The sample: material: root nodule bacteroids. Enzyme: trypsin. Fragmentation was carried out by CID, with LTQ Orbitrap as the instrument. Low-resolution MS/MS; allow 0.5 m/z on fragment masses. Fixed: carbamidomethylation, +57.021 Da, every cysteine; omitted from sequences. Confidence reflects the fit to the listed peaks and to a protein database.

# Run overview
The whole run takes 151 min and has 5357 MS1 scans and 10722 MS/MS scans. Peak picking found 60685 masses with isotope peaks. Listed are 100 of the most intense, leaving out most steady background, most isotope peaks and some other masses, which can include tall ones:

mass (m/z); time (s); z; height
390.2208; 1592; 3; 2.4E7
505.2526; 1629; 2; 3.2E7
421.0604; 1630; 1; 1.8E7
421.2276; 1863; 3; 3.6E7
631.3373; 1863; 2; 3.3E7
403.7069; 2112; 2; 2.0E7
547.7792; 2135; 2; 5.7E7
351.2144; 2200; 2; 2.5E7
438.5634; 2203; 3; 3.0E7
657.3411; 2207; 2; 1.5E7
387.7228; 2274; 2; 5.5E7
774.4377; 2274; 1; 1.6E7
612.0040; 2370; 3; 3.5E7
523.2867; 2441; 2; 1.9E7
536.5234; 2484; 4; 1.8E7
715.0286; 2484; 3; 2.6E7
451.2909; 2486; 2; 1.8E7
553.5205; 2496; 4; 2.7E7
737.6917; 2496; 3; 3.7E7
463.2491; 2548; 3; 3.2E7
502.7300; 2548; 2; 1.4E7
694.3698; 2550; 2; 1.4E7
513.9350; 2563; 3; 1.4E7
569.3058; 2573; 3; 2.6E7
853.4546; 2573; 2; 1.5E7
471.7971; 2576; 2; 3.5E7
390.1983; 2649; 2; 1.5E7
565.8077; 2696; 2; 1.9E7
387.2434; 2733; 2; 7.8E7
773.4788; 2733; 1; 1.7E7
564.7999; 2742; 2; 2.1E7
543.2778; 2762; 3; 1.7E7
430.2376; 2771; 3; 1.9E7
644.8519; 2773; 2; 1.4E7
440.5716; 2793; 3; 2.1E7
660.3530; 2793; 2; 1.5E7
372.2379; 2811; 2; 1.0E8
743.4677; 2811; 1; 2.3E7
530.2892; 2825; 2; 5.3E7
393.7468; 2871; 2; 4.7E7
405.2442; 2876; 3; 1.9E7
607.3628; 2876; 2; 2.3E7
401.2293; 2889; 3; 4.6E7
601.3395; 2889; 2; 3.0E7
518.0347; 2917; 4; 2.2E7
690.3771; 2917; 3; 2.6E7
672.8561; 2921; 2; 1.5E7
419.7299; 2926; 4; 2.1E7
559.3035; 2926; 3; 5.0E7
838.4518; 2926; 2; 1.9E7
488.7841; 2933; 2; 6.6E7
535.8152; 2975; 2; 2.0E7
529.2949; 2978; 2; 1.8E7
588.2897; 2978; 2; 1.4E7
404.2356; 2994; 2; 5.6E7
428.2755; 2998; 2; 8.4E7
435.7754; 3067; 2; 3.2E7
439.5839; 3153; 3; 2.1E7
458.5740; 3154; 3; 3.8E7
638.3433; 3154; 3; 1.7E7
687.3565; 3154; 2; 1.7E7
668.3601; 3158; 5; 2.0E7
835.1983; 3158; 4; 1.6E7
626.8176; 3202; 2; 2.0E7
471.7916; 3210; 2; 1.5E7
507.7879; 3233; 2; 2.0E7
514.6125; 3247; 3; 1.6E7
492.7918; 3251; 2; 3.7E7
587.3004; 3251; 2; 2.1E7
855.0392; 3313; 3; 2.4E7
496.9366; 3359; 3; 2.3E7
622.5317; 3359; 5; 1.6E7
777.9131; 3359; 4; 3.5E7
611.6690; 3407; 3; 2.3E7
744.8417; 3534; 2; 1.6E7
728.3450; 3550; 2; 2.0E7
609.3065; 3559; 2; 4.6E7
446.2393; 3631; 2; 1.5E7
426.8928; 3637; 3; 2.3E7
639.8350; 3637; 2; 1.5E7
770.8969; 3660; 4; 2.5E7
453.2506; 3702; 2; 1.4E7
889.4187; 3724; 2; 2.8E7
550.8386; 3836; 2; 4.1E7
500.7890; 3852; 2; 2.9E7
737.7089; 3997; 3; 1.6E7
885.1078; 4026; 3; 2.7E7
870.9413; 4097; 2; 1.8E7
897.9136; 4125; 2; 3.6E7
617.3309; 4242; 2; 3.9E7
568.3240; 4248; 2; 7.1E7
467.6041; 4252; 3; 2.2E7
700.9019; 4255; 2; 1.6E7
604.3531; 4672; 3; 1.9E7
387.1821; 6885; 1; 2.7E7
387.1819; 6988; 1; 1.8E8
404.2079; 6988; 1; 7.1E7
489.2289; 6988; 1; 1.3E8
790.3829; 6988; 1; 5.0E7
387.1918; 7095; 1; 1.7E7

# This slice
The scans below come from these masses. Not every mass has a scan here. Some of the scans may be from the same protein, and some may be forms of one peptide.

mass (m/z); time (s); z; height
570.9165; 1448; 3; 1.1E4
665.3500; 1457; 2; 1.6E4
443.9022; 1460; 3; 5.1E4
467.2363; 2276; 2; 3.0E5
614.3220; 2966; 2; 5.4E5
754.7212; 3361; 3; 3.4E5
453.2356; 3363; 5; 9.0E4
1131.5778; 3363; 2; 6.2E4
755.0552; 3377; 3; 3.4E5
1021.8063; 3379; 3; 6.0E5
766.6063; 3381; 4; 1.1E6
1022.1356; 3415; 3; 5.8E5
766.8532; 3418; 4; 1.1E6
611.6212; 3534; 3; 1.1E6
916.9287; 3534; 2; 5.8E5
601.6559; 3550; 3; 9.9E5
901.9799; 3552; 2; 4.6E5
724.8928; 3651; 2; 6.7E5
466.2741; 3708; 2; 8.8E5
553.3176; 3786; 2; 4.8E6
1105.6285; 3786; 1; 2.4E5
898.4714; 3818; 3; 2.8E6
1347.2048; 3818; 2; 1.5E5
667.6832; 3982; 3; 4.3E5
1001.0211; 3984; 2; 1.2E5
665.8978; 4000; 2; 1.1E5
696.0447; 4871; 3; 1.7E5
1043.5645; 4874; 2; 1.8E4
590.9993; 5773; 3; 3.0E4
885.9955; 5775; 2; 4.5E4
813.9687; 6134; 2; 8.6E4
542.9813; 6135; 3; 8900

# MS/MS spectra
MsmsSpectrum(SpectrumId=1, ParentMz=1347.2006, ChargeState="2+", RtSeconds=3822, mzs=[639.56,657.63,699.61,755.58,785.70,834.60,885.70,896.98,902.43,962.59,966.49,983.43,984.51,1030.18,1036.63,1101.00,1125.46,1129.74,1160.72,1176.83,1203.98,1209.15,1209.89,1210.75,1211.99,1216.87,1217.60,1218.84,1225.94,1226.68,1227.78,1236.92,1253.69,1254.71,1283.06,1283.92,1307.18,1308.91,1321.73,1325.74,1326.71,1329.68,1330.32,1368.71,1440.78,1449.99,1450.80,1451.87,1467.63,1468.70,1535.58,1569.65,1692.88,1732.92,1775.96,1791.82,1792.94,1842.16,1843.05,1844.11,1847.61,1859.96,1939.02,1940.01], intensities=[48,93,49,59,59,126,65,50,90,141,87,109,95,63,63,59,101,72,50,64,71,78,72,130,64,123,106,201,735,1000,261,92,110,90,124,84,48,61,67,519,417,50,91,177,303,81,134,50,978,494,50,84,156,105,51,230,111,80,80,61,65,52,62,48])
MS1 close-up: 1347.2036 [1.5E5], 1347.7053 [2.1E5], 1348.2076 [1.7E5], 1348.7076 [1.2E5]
Rank 1: KEYVANEQYKDVPGAVFVQGNIPK (about even) or KEYVANEQYKDVPGAVFVQGNLPK (about even)
The sequence fits with Ile and with Leu.
Assigned peaks under the best match:
755.58,y7
834.60,b7
902.43,y8
962.59,b8
983.43,y9-H2O
1125.46,b9
1129.74,y11
1218.84,y22^2+
1225.94,b22^2+
1226.68,y12
1227.78,y12 M+1
1253.69,b10
1254.71,b10 M+1
1283.06,y23^2+
1308.91,y13-NH3
1325.74,y13
1326.71,y13 M+1
1368.71,b11
1440.78,y14
1450.80,b12-NH3
1451.87,b12-NH3 M+1
1467.63,b12
1468.70,b12 M+1
1692.88,b15
1791.82,b16
1792.94,b16 M+1
1859.96,y17
1939.02,b17
1940.01,b17 M+1

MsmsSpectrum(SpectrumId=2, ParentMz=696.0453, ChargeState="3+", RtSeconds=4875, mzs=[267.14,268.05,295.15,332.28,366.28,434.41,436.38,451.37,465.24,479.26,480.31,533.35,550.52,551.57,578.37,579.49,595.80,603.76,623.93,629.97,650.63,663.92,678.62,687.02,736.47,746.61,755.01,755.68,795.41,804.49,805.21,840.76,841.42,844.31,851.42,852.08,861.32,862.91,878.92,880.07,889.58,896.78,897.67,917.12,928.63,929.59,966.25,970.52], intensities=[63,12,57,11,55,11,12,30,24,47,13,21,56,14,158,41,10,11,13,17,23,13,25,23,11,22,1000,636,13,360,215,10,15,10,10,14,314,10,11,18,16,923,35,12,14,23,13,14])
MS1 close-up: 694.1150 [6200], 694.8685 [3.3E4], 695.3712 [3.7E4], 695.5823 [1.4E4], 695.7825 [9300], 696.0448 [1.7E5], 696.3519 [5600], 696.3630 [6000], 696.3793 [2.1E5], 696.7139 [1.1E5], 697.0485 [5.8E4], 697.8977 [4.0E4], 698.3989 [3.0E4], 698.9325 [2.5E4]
Rank 1: FFALVPGSLHQPLQDFAAK (highly likely)
Assigned peaks:
267.14,a2
295.15,b2
366.28,b3
451.37,a4
479.26,b4
480.31,b4 M+1
533.35,y5-H2O
578.37,b5
579.49,b5 M+1
755.01,y14^2+
804.49,y15^2+
861.32,y16^2+
896.78,y17^2+

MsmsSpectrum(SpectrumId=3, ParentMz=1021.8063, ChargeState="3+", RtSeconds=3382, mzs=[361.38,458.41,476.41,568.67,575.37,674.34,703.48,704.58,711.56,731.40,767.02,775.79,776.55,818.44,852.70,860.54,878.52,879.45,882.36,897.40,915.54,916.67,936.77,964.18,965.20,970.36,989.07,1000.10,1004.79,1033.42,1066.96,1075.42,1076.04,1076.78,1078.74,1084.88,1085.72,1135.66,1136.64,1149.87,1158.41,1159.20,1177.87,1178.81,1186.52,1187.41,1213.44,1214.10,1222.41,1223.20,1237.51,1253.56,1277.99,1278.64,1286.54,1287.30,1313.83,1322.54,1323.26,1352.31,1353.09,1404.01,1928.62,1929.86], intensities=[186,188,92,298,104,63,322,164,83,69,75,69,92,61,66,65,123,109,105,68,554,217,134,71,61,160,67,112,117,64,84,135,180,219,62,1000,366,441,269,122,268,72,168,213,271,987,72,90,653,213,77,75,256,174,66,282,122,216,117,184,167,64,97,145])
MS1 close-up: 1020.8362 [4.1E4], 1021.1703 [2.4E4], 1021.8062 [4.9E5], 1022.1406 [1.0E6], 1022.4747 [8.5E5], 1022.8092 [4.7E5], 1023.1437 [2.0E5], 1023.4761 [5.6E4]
Rank 1: VGTYAEAGFPNYKDENGDGYPDKVDVSR (almost certain)
Assigned peaks:
361.38,y3
458.41,y8^2+ or y4-H2O
476.41,y4
568.67,y10^2+
575.37,y5
674.34,b7-H2O
703.48,y6
704.58,y6 M+1
711.56,y13^2+
731.40,b8-H2O
775.79,y14^2+
818.44,y7
878.52,b9-H2O
915.54,y8
916.67,y8 M+1
989.07,y27^3+
1075.42,b20^2+ or y19-H2O^2+
1078.74,y9
1084.88,y19^2+
1135.66,y10
1136.64,y10 M+1
1158.41,y20^2+
1177.87,y21-H2O^2+
1186.52,y21^2+
1222.41,y22^2+
1253.56,b12-NH3
1277.99,y23-H2O^2+ or y23-NH3^2+
1286.54,y23^2+
1322.54,y24^2+
1352.31,b25^2+
1404.01,y25^2+

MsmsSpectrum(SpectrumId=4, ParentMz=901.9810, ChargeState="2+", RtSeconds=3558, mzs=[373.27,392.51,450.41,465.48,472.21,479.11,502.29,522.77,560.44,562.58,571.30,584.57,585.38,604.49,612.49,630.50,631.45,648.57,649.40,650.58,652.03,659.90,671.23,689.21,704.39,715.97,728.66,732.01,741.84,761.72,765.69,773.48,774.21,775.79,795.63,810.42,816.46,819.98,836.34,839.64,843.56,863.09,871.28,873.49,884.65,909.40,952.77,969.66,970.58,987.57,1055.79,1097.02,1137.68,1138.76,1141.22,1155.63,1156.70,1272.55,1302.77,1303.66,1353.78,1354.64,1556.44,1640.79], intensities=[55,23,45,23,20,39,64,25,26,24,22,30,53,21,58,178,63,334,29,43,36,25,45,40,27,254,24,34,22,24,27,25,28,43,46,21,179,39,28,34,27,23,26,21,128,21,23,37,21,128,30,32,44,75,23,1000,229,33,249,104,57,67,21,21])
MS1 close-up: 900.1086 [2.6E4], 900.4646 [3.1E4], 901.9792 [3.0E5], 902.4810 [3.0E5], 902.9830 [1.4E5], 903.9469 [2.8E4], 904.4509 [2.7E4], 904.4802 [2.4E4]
Rank 1: GTVDKFPNQPGLVAMTK (almost certain)
Assigned peaks:
373.27,b4
450.41,y4
630.50,b6-H2O
648.57,b6
649.40,b6 M+1
652.03,y12^2+
715.97,y13^2+
773.48,y14^2+
816.46,y8
969.66,b9-H2O
987.57,b9
1137.68,y11-H2O
1138.76,y11-NH3
1155.63,y11
1156.70,y11 M+1
1302.77,y12
1303.66,y12 M+1
1353.78,b13

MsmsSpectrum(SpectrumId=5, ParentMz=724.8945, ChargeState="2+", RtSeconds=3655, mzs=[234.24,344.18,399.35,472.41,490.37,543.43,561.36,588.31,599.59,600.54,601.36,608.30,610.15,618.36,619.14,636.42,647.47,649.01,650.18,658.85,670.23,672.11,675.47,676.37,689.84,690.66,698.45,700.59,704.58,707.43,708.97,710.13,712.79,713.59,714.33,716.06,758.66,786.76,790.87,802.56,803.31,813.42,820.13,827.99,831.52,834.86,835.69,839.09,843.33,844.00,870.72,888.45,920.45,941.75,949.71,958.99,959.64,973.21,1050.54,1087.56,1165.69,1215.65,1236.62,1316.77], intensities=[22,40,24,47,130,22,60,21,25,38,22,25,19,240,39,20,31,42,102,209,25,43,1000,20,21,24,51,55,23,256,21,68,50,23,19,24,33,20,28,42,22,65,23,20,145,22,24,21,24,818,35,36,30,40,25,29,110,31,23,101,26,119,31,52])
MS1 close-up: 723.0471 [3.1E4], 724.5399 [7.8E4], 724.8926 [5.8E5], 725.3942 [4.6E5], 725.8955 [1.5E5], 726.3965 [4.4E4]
Rank 1: VLADTFALGAKQTN (almost certain)
Assigned peaks:
234.24,y2
344.18,y3-H2O
399.35,b4
490.37,y4
543.43,y5-H2O
561.36,y5
618.36,y6
647.47,b6
650.18,b13-H2O^2+
658.85,b13^2+
675.47,y13^2+
716.06,precursor-H2O^2+
802.56,y8
813.42,b8-H2O
831.52,b8
888.45,b9
949.71,y9
959.64,b10
1050.54,y10
1087.56,b11
1165.69,y11
1215.65,b12
1236.62,y12
1316.77,b13

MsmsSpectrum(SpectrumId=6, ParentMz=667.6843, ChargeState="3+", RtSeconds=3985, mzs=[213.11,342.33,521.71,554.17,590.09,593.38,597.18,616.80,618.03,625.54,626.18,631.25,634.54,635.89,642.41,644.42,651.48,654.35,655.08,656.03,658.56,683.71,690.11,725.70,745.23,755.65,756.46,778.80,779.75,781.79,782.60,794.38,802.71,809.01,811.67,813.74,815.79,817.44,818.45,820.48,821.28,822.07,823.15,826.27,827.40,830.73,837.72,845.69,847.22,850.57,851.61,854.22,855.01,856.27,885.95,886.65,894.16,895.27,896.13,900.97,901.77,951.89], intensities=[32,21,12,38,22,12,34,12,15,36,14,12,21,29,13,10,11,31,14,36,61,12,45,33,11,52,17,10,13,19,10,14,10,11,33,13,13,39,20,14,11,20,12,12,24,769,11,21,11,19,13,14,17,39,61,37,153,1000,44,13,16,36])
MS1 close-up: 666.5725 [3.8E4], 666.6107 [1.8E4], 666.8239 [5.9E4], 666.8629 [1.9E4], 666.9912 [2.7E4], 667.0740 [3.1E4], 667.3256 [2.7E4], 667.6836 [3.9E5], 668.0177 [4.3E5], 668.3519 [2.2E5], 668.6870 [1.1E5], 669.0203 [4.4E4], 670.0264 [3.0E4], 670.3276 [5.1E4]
Rank 1: VIEPLAEASFDGKDGLSPR (almost certain)
Assigned peaks:
213.11,b2
342.33,b3
590.09,y11^2+
625.54,y12^2+
690.11,y13^2+
725.70,y14^2+
830.73,y16^2+
885.95,y17-H2O^2+
895.27,y17^2+

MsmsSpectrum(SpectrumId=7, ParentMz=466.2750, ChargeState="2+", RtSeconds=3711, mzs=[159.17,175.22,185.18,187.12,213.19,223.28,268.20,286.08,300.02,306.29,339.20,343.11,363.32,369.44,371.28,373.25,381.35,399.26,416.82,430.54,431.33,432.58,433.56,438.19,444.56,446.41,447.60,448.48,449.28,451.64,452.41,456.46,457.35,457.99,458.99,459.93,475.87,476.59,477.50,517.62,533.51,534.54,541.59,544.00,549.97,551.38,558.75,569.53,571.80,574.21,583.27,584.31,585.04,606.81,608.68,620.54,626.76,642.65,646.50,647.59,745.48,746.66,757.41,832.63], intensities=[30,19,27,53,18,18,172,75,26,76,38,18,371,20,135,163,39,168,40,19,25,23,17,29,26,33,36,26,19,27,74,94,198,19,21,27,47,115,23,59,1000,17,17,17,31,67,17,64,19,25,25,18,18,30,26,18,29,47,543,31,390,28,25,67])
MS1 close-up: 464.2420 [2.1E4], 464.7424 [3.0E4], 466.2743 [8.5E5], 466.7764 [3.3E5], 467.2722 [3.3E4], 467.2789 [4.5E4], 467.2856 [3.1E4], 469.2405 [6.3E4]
Rank 1: VSVIGIGMR (almost certain)
Assigned peaks:
159.17,a2
187.12,b2
268.20,b3-H2O
306.29,y2
363.32,y3
371.28,a4
373.25,y7^2+
381.35,b4-H2O
399.26,b4
456.46,b5
457.35,precursor-H2O^2+
476.59,y4
477.50,y4 M+1
533.51,y5
534.54,y5 M+1
551.38,b6-H2O
569.53,b6
646.50,y6
647.59,y6 M+1
745.48,y7
746.66,y7 M+1
757.41,b8
832.63,y8

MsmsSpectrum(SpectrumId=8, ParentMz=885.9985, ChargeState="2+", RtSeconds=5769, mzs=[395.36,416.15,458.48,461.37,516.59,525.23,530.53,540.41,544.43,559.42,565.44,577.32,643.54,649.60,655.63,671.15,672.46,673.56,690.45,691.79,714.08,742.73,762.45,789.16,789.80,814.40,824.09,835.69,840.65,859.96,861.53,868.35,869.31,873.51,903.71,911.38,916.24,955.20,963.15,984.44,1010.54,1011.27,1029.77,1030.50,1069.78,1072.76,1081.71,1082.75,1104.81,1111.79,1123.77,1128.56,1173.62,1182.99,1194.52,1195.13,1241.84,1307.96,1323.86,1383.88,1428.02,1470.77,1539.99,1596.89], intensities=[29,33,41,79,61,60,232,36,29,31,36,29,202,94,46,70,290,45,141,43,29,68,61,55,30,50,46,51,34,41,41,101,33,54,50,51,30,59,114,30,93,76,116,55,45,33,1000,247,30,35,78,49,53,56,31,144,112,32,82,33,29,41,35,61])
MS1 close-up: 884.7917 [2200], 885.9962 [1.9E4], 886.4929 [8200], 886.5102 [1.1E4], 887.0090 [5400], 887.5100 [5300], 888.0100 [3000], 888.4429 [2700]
Rank 1: TQAFEIPELVLGQLGR (almost certain)
Assigned peaks:
530.53,y5
559.42,b5-H2O
577.32,b5
643.54,y6
672.46,b6-H2O
690.45,b6
742.73,y7
835.69,y15^2+
1029.77,b9
1081.71,y10
1082.75,y10 M+1
1111.79,b10-NH3
1128.56,b10
1195.13,y11
1241.84,b11
1323.86,y12
1539.99,b14
1596.89,b15

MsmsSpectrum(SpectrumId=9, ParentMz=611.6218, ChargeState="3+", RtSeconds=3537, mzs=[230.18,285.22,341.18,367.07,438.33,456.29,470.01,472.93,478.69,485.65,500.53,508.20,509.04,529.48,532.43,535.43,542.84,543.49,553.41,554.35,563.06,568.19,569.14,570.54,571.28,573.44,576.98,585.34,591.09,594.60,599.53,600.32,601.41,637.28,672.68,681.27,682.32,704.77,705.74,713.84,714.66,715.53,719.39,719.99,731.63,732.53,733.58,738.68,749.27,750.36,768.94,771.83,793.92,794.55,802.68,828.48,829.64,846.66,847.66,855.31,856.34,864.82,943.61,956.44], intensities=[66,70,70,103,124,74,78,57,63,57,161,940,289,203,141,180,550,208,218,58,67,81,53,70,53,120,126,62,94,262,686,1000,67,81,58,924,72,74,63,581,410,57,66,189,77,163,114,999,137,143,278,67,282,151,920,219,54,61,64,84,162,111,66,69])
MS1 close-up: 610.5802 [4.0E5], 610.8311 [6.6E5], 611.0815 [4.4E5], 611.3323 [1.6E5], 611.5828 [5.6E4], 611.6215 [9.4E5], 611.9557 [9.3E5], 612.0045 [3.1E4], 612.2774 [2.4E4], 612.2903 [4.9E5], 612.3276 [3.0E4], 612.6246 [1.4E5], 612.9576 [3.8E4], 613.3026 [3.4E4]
Rank 1: DNQDYIKQFQDAGYK (almost certain)
Assigned peaks:
230.18,b2
367.07,y3
438.33,y4
456.29,b4-NH3
535.43,y13^3+ or y5-H2O
542.84,y9^2+
553.41,y5
554.35,y5 M+1
573.44,y14^3+
576.98,b9^2+
599.53,y10^2+
681.27,y6 or y11^2+
738.68,y12^2+
749.27,b6
802.68,y13^2+
828.48,y7
829.64,y7 M+1
956.44,y8

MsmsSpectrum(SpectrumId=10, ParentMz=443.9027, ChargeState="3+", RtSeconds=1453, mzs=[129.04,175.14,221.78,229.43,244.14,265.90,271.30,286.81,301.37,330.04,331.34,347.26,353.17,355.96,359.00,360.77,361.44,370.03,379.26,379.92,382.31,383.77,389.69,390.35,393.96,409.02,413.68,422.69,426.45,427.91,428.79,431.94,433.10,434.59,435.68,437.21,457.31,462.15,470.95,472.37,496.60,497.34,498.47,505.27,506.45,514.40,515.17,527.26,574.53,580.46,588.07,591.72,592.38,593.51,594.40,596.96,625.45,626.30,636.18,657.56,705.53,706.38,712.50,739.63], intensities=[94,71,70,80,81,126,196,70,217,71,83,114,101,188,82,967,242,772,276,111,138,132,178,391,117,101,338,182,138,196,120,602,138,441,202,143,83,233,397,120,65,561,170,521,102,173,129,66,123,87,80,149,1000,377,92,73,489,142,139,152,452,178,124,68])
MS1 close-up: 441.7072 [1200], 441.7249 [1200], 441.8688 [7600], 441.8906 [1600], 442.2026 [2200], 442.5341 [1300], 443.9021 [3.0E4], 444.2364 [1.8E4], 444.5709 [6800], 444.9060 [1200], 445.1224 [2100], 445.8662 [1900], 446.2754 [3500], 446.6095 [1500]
Rank 1: RNPEKLSDSQR (almost certain)
Assigned peaks:
175.14,y1
271.30,b2
360.77,b6-H2O^2+
370.03,b6^2+
390.35,y3
413.68,b7^2+
470.95,b8^2+
497.34,b4
498.47,b4 M+1
505.27,y4
506.45,y4 M+1
514.40,b9^2+
592.38,y5
593.51,y5 M+1
625.45,b5
626.30,b5 M+1
705.53,y6
706.38,y6 M+1

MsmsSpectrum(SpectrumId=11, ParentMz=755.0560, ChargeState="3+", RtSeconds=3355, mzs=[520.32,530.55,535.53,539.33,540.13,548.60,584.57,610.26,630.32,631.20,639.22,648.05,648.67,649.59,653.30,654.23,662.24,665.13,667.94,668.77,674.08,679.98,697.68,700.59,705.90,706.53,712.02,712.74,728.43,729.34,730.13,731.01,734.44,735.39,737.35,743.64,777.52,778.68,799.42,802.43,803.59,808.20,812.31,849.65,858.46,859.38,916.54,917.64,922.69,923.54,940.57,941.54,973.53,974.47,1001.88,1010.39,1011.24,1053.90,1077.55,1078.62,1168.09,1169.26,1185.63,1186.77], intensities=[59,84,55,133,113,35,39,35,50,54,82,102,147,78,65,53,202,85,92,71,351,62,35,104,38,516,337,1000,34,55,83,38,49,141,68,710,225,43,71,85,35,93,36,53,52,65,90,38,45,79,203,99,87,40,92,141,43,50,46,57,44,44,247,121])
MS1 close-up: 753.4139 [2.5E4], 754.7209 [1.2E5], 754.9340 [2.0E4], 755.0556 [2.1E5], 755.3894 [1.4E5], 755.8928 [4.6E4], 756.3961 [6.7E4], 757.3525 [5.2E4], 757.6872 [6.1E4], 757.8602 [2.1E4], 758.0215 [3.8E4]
Rank 1: RLFLSANNGPDHYETFRPK as its M+1 isotope (highly likely) or RLFLSANN(+0.98)GPDHYETFRPK (less likely)
Deamidation and a 13C precursor both add about 1 Da.
Assigned peaks under the best match:
539.33,y8^2+ or b14^3+
662.24,b12^2+
665.13,y17^3+ or y11-H2O^2+
674.08,y11^2+
743.64,b13^2+
777.52,y6
778.68,y6 M+1
802.43,b7
803.59,b7 M+1
808.20,b14^2+
916.54,b8
917.64,b8 M+1
940.57,y7
941.54,y7 M+1
973.53,b9
974.47,b9 M+1
1010.39,b17^2+
1077.55,y8
1185.63,b11
1186.77,b11 M+1

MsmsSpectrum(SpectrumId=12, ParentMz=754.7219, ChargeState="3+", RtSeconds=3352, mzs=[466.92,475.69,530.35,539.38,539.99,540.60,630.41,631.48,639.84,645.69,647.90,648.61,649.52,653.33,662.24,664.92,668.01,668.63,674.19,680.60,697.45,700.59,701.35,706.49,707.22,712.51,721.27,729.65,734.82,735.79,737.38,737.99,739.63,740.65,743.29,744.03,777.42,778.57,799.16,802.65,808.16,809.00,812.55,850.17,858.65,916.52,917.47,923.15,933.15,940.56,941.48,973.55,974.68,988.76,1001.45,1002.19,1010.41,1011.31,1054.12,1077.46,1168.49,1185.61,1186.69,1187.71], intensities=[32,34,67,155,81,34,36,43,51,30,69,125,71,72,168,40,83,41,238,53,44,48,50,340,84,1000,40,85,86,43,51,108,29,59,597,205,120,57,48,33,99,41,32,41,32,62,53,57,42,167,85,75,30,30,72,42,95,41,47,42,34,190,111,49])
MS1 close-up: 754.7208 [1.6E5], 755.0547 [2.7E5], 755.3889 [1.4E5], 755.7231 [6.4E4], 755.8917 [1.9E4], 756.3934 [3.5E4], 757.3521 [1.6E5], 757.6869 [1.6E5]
Rank 1: RLFLSANNGPDHYETFRPK (almost certain)
Assigned peaks:
539.38,y8^2+ or b14^3+
630.41,y5-H2O
648.61,y5
662.24,b12^2+
674.19,y11^2+
706.49,b18^3+
743.29,b13^2+
777.42,y6
778.57,y6 M+1
808.16,b14^2+
916.52,b8
940.56,y7
941.48,y7 M+1
973.55,b9
974.68,b9 M+1
1010.41,b17^2+
1185.61,b11
1186.69,b11 M+1

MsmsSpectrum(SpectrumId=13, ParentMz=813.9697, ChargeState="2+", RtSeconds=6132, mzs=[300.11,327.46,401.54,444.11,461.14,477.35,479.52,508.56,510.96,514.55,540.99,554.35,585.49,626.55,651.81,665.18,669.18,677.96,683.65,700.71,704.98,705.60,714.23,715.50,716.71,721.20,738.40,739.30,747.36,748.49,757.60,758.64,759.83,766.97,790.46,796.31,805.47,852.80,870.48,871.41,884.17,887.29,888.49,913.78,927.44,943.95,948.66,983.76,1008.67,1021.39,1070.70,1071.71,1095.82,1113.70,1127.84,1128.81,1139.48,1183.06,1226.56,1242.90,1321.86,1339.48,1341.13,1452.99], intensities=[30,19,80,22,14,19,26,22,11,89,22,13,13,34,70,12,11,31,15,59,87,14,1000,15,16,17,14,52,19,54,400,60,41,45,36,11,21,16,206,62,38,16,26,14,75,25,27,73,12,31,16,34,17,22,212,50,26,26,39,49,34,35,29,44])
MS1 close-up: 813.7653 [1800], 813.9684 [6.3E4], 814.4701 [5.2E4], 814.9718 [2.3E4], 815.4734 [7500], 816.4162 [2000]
Rank 1: ISPSDGSILGWILLR (almost certain)
Assigned peaks:
401.54,y3
514.55,y4
626.55,b7-H2O
700.71,y5
704.98,y13-H2O^2+
714.23,y13^2+
757.60,y6 or b8
870.48,b9 or y7
927.44,b10
983.76,y8
1113.70,b11
1127.84,y10
1128.81,y10 M+1
1242.90,y11
1321.86,b13-H2O
1452.99,b14

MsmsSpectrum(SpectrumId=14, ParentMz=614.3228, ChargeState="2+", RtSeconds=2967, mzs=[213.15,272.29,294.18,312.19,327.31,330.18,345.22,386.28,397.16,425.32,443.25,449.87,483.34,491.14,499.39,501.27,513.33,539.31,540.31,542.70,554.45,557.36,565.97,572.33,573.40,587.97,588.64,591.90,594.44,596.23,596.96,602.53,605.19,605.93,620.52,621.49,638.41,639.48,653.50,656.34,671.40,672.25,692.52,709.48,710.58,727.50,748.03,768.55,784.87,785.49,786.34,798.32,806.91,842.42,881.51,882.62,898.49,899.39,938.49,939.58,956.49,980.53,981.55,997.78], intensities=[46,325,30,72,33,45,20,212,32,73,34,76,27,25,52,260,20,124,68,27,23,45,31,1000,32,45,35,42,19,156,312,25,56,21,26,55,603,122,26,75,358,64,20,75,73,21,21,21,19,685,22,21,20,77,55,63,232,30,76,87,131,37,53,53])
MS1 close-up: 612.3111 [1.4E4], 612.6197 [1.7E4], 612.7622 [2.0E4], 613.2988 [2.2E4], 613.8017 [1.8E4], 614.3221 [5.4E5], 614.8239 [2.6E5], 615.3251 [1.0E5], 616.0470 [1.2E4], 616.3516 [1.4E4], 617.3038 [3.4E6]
Rank 1: ETVLNVADNPR (almost certain)
Assigned peaks:
213.15,b2-H2O
272.29,y2
312.19,b3-H2O
330.18,b3
386.28,y3
425.32,b4-H2O
443.25,b4
483.34,y4-H2O
501.27,y4
539.31,b5-H2O
557.36,b5
572.33,y5
573.40,y5 M+1
638.41,b6-H2O
639.48,b6-H2O M+1
656.34,b6
671.40,y6
672.25,y6 M+1
709.48,b7-H2O
727.50,b7
785.49,y7
786.34,y7 M+1
842.42,b8
881.51,y8-NH3
898.49,y8
899.39,y8 M+1
938.49,b9-H2O
939.58,b9-NH3
956.49,b9
980.53,y9-NH3

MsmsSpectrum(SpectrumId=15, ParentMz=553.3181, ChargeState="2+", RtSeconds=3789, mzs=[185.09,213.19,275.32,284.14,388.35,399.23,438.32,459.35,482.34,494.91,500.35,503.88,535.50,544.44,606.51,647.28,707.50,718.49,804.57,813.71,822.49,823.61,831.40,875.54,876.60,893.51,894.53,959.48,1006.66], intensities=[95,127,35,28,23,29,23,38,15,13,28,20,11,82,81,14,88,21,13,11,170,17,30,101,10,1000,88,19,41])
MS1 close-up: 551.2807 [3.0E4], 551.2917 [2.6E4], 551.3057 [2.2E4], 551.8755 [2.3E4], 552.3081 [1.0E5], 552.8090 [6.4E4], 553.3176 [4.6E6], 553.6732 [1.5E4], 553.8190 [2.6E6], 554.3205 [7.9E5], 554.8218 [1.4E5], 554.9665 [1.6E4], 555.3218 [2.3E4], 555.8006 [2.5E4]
Compared with scan 5, the neutral mass is about 343.15 Da lighter. Shared peaks include scan 5's b4, b8 and b10. Shifted by that mass: that scan's y6 to 275.32 (y3 here), y8 to 459.35 (y5 here), y9 to 606.51 (y6 here), y10 to 707.50 (y7 here), y11 to 822.49 (y8 here).
Rank 1: VLADTFALGAK (almost certain)
Assigned peaks:
185.09,a2
213.19,b2
275.32,y3
284.14,b3
388.35,y4
399.23,b4
438.32,y9-H2O^2+
459.35,y5
482.34,b5-H2O
500.35,b5
503.88,y10^2+
544.44,precursor-H2O^2+
606.51,y6
707.50,y7
718.49,b7
822.49,y8
823.61,y8 M+1
831.40,b8
875.54,y9-H2O
893.51,y9
894.53,y9 M+1
959.48,b10
1006.66,y10

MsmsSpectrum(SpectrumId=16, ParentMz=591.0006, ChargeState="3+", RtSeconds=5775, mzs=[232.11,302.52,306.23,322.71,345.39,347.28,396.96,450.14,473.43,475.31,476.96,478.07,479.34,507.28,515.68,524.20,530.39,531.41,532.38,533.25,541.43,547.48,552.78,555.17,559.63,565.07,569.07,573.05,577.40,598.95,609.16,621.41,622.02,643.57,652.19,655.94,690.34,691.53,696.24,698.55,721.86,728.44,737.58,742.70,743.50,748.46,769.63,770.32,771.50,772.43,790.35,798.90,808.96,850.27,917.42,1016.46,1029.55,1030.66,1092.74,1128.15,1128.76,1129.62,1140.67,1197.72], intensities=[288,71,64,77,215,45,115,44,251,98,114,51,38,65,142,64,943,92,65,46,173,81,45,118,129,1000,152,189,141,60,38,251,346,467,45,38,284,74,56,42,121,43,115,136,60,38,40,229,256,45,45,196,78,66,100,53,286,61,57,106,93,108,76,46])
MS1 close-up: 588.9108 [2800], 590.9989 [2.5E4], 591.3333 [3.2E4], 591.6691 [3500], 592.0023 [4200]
The same neutral mass as scan 8, at another charge and at about the same time. Shared peaks include that scan's b5, b6, b9, b10, y5, y6 and y7.
Rank 1: TQAFEIPELVLGQLGR (almost certain)
Assigned peaks:
232.11,y2
345.39,y3
473.43,y4
515.68,b9^2+
530.39,y5
531.41,y5 M+1
541.43,y10^2+
565.07,b10^2+
577.40,b5
621.41,b11^2+
643.57,y6
690.34,b6
691.53,b6 M+1
742.70,y7
769.63,b7-H2O
771.50,y14^2+
798.90,b15^2+
1029.55,b9
1030.66,b9 M+1
1128.76,b10

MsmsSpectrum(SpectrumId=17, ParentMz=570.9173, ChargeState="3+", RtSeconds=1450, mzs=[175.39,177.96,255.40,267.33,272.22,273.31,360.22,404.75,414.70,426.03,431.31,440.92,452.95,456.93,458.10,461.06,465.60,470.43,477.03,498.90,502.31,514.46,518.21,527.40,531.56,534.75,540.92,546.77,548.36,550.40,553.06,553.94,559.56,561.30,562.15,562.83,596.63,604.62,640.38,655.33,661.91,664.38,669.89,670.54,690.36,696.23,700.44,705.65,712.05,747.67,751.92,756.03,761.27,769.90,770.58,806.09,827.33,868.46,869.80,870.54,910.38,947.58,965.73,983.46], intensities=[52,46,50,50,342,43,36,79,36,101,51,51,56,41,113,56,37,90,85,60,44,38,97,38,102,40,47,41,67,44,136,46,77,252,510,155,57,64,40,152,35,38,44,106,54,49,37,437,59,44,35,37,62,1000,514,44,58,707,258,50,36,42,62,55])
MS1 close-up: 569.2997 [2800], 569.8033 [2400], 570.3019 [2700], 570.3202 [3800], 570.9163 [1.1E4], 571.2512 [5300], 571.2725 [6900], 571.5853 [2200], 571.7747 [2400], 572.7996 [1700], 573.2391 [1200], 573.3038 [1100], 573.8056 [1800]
Rank 1: TAESDRSGGCQCGAVR (almost certain)
Assigned peaks:
426.03,y7^2+
431.31,b9^2+
531.56,y15-H2O^3+ or y15-NH3^3+
562.15,y5
655.33,b12^2+
661.91,y12^2+
690.36,y6
705.65,y13^2+
769.90,y14^2+

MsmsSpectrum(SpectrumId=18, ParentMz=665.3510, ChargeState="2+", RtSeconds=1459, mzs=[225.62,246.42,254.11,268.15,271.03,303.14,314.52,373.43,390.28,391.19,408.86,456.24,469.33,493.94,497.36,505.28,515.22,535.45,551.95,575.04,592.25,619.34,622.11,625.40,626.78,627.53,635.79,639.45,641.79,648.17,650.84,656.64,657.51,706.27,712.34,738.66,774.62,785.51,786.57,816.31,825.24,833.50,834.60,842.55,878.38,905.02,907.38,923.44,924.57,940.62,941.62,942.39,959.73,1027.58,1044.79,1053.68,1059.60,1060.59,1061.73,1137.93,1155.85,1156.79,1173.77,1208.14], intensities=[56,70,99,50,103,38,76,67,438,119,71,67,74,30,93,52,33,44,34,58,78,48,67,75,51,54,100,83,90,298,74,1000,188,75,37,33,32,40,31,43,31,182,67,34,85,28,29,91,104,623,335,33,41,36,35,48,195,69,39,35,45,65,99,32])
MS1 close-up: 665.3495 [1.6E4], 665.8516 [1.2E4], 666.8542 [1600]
The same neutral mass as scan 10, at another charge and at about the same time. Shared peaks include that scan's b2, b4, b5, y3, y4 and y5.
Rank 1: RNPEKLSDSQR (almost certain)
Assigned peaks:
254.11,b2-NH3
271.03,b2
303.14,y2
390.28,y3
391.19,y3 M+1
469.33,a4
497.36,b4
505.28,y4
592.25,y5
625.40,b5
656.64,precursor-H2O^2+
738.66,b6
833.50,y7
834.60,y7 M+1
923.44,b8-NH3
940.62,b8
941.62,b8 M+1
1027.58,b9
1059.60,y9
1060.59,y9 M+1
1173.77,y10

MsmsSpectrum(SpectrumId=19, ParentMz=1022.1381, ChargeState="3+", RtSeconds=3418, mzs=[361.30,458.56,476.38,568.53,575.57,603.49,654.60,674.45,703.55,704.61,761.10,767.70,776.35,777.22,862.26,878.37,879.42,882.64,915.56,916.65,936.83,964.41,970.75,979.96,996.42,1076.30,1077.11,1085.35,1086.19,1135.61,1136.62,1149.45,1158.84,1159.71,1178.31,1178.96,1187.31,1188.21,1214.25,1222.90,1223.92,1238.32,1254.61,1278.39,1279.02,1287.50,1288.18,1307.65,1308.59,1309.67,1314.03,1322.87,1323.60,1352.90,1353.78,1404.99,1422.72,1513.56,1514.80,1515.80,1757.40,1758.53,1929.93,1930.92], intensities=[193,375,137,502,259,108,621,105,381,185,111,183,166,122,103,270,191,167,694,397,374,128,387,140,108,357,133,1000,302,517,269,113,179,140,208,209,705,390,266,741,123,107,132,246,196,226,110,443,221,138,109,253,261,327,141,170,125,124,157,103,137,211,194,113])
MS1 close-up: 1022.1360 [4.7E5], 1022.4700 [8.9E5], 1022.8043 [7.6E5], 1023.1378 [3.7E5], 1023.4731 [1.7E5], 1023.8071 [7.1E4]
Against scan 3, this peptide measures about 1.00 Da heavier. Shared peaks include that scan's y6, y8, y10, y10^2+, y19^2+, y20^2+, y22^2+ and y24^2+.
Rank 1: VGTYAEAGFPNYKDEN(+0.98)GDGYPDKVDVSR (highly likely)
Assigned peaks:
361.30,y3
458.56,y8^2+
476.38,y4
568.53,y10^2+
654.60,y12^2+
674.45,b7-H2O
703.55,y6
704.61,y6 M+1
776.35,y14^2+
878.37,b9-H2O
915.56,y8
916.65,y8 M+1
936.83,y25^3+
964.41,b27^3+ or y26-H2O^3+
1085.35,y19^2+
1135.61,y10
1136.62,y10 M+1
1158.84,y20^2+
1178.31,y21-H2O^2+
1187.31,y21^2+
1222.90,y22^2+
1287.50,y23^2+
1307.65,y12
1308.59,y12 M+1
1322.87,y24^2+
1352.90,b25^2+
1422.72,y13
1929.93,b18
1930.92,b18 M+1

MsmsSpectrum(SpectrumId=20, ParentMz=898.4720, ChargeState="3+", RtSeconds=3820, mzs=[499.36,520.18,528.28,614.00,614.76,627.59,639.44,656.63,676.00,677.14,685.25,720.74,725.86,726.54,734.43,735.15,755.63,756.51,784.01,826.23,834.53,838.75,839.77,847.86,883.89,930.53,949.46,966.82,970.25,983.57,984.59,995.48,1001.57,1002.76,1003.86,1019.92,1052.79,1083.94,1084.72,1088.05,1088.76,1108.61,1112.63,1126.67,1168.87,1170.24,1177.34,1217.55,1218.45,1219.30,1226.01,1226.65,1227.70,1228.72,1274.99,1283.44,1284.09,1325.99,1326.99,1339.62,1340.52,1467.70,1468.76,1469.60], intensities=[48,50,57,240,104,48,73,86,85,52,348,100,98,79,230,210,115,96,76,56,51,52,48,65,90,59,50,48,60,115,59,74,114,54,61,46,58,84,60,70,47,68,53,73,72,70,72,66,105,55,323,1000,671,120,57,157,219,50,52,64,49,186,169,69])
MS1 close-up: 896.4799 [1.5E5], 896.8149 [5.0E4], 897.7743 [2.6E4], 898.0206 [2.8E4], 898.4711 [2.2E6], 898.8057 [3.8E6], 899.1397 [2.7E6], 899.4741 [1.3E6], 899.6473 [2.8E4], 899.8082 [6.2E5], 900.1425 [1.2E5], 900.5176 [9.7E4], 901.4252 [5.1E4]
Rank 1: KEYVANEQYKDVPGAVFVQGNIPK (about even) or KEYVANEQYKDVPGAVFVQGNLPK (about even)
The sequence fits with Ile and with Leu.
Assigned peaks under the best match:
520.18,b4
528.28,y5
614.00,y12^2+
676.00,b11-H2O^2+
685.25,b11^2+
720.74,y14^2+
734.43,b12^2+
755.63,y7
834.53,b7
930.53,y17^2+
983.57,y9-H2O
1001.57,y9
1002.76,y9 M+1
1083.94,b19^2+
1218.45,y22^2+
1226.01,b22^2+
1226.65,y12
1227.70,y12 M+1
1283.44,y23^2+
1467.70,b12
1468.76,b12 M+1

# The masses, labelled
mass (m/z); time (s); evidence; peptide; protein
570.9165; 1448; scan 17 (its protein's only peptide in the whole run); TAESDRSGGCQCGAVR; Glutathione-dependent formaldehyde-activating enzyme family protein (A0A2Z4YL92) (rests on one peptide)
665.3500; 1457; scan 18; RNPEKLSDSQR; Putative phosphonate metabolism protein (A0A2Z4YH49)
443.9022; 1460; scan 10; RNPEKLSDSQR; Putative phosphonate metabolism protein (A0A2Z4YH49)
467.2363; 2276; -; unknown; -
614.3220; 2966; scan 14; ETVLNVADNPR; ABC transporter substrate-binding protein (A0A444IA30)
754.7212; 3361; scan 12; RLFLSANNGPDHYETFRPK; Alkaline phosphatase (A0A7M3E1X0)
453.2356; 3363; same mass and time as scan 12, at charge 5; RLFLSANNGPDHYETFRPK; Alkaline phosphatase (A0A7M3E1X0)
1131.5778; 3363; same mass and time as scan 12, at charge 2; RLFLSANNGPDHYETFRPK; Alkaline phosphatase (A0A7M3E1X0)
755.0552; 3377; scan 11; RLFLSANNGPDHYETFRPK as its M+1 isotope; Alkaline phosphatase (A0A7M3E1X0)
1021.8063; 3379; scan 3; VGTYAEAGFPNYKDENGDGYPDKVDVSR; Alkaline phosphatase (A0A7M3E1X0)
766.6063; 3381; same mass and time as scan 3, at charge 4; VGTYAEAGFPNYKDENGDGYPDKVDVSR; Alkaline phosphatase (A0A7M3E1X0)
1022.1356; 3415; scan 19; VGTYAEAGFPNYKDEN(+0.98)GDGYPDKVDVSR; Alkaline phosphatase (A0A7M3E1X0)
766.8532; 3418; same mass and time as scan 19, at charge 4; VGTYAEAGFPNYKDEN(+0.98)GDGYPDKVDVSR; Alkaline phosphatase (A0A7M3E1X0)
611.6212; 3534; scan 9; DNQDYIKQFQDAGYK; Alkaline phosphatase (A0A7M3E1X0)
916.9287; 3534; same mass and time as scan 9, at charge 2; DNQDYIKQFQDAGYK; Alkaline phosphatase (A0A7M3E1X0)
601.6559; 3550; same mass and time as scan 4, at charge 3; GTVDKFPNQPGLVAMTK; Alkaline phosphatase (A0A7M3E1X0)
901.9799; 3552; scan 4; GTVDKFPNQPGLVAMTK; Alkaline phosphatase (A0A7M3E1X0)
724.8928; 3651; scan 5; VLADTFALGAKQTN; Alkaline phosphatase (A0A7M3E1X0)
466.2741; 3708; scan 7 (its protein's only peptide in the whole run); VSVIGIGMR; Aspartokinase (A0A7Z0E030) (rests on one peptide)
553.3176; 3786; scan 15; VLADTFALGAK; Alkaline phosphatase (A0A7M3E1X0)
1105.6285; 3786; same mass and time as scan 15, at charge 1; VLADTFALGAK; Alkaline phosphatase (A0A7M3E1X0)
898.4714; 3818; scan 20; KEYVANEQYKDVPGAVFVQGNIPK (I or L uncertain); Alkaline phosphatase (A0A7M3E1X0)
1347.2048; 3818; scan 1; KEYVANEQYKDVPGAVFVQGNIPK (I or L uncertain); Alkaline phosphatase (A0A7M3E1X0)
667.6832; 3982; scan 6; VIEPLAEASFDGKDGLSPR; ABC transporter substrate-binding protein (A0A444IA30)
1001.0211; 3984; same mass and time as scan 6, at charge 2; VIEPLAEASFDGKDGLSPR; ABC transporter substrate-binding protein (A0A444IA30)
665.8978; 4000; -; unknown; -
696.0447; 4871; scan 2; FFALVPGSLHQPLQDFAAK; Putative phosphonate metabolism protein (A0A2Z4YH49)
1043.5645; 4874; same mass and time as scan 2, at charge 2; FFALVPGSLHQPLQDFAAK; Putative phosphonate metabolism protein (A0A2Z4YH49)
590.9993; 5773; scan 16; TQAFEIPELVLGQLGR; Putative phosphonate metabolism protein (A0A2Z4YH49)
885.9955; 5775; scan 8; TQAFEIPELVLGQLGR; Putative phosphonate metabolism protein (A0A2Z4YH49)
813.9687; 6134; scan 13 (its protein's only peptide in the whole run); ISPSDGSILGWILLR; Glutamine cyclotransferase (V7C203) (rests on one peptide)
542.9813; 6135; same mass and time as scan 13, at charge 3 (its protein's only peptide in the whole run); ISPSDGSILGWILLR; Glutamine cyclotransferase (V7C203) (rests on one peptide)

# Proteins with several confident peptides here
- Scans 1, 3, 4, 5, 9, 11, 12, 15, 19 and 20: 7 peptides of Alkaline phosphatase (ELH90_26635, A0A7M3E1X0). These scans cover residues 294-308, 347-363, 452-498, 512-535 and 571-584 of its 584 residues.
- Scans 2, 8, 10, 16 and 18: 3 peptides of Putative phosphonate metabolism protein (DLJ82_3150, A0A2Z4YH49). These scans cover residues 110-144 and 164-174 of its 253 residues.
- Scans 6 and 14: 2 peptides of ABC transporter substrate-binding protein (ELH90_37475, A0A444IA30). These scans cover residues 67-85 and 513-523 of its 536 residues.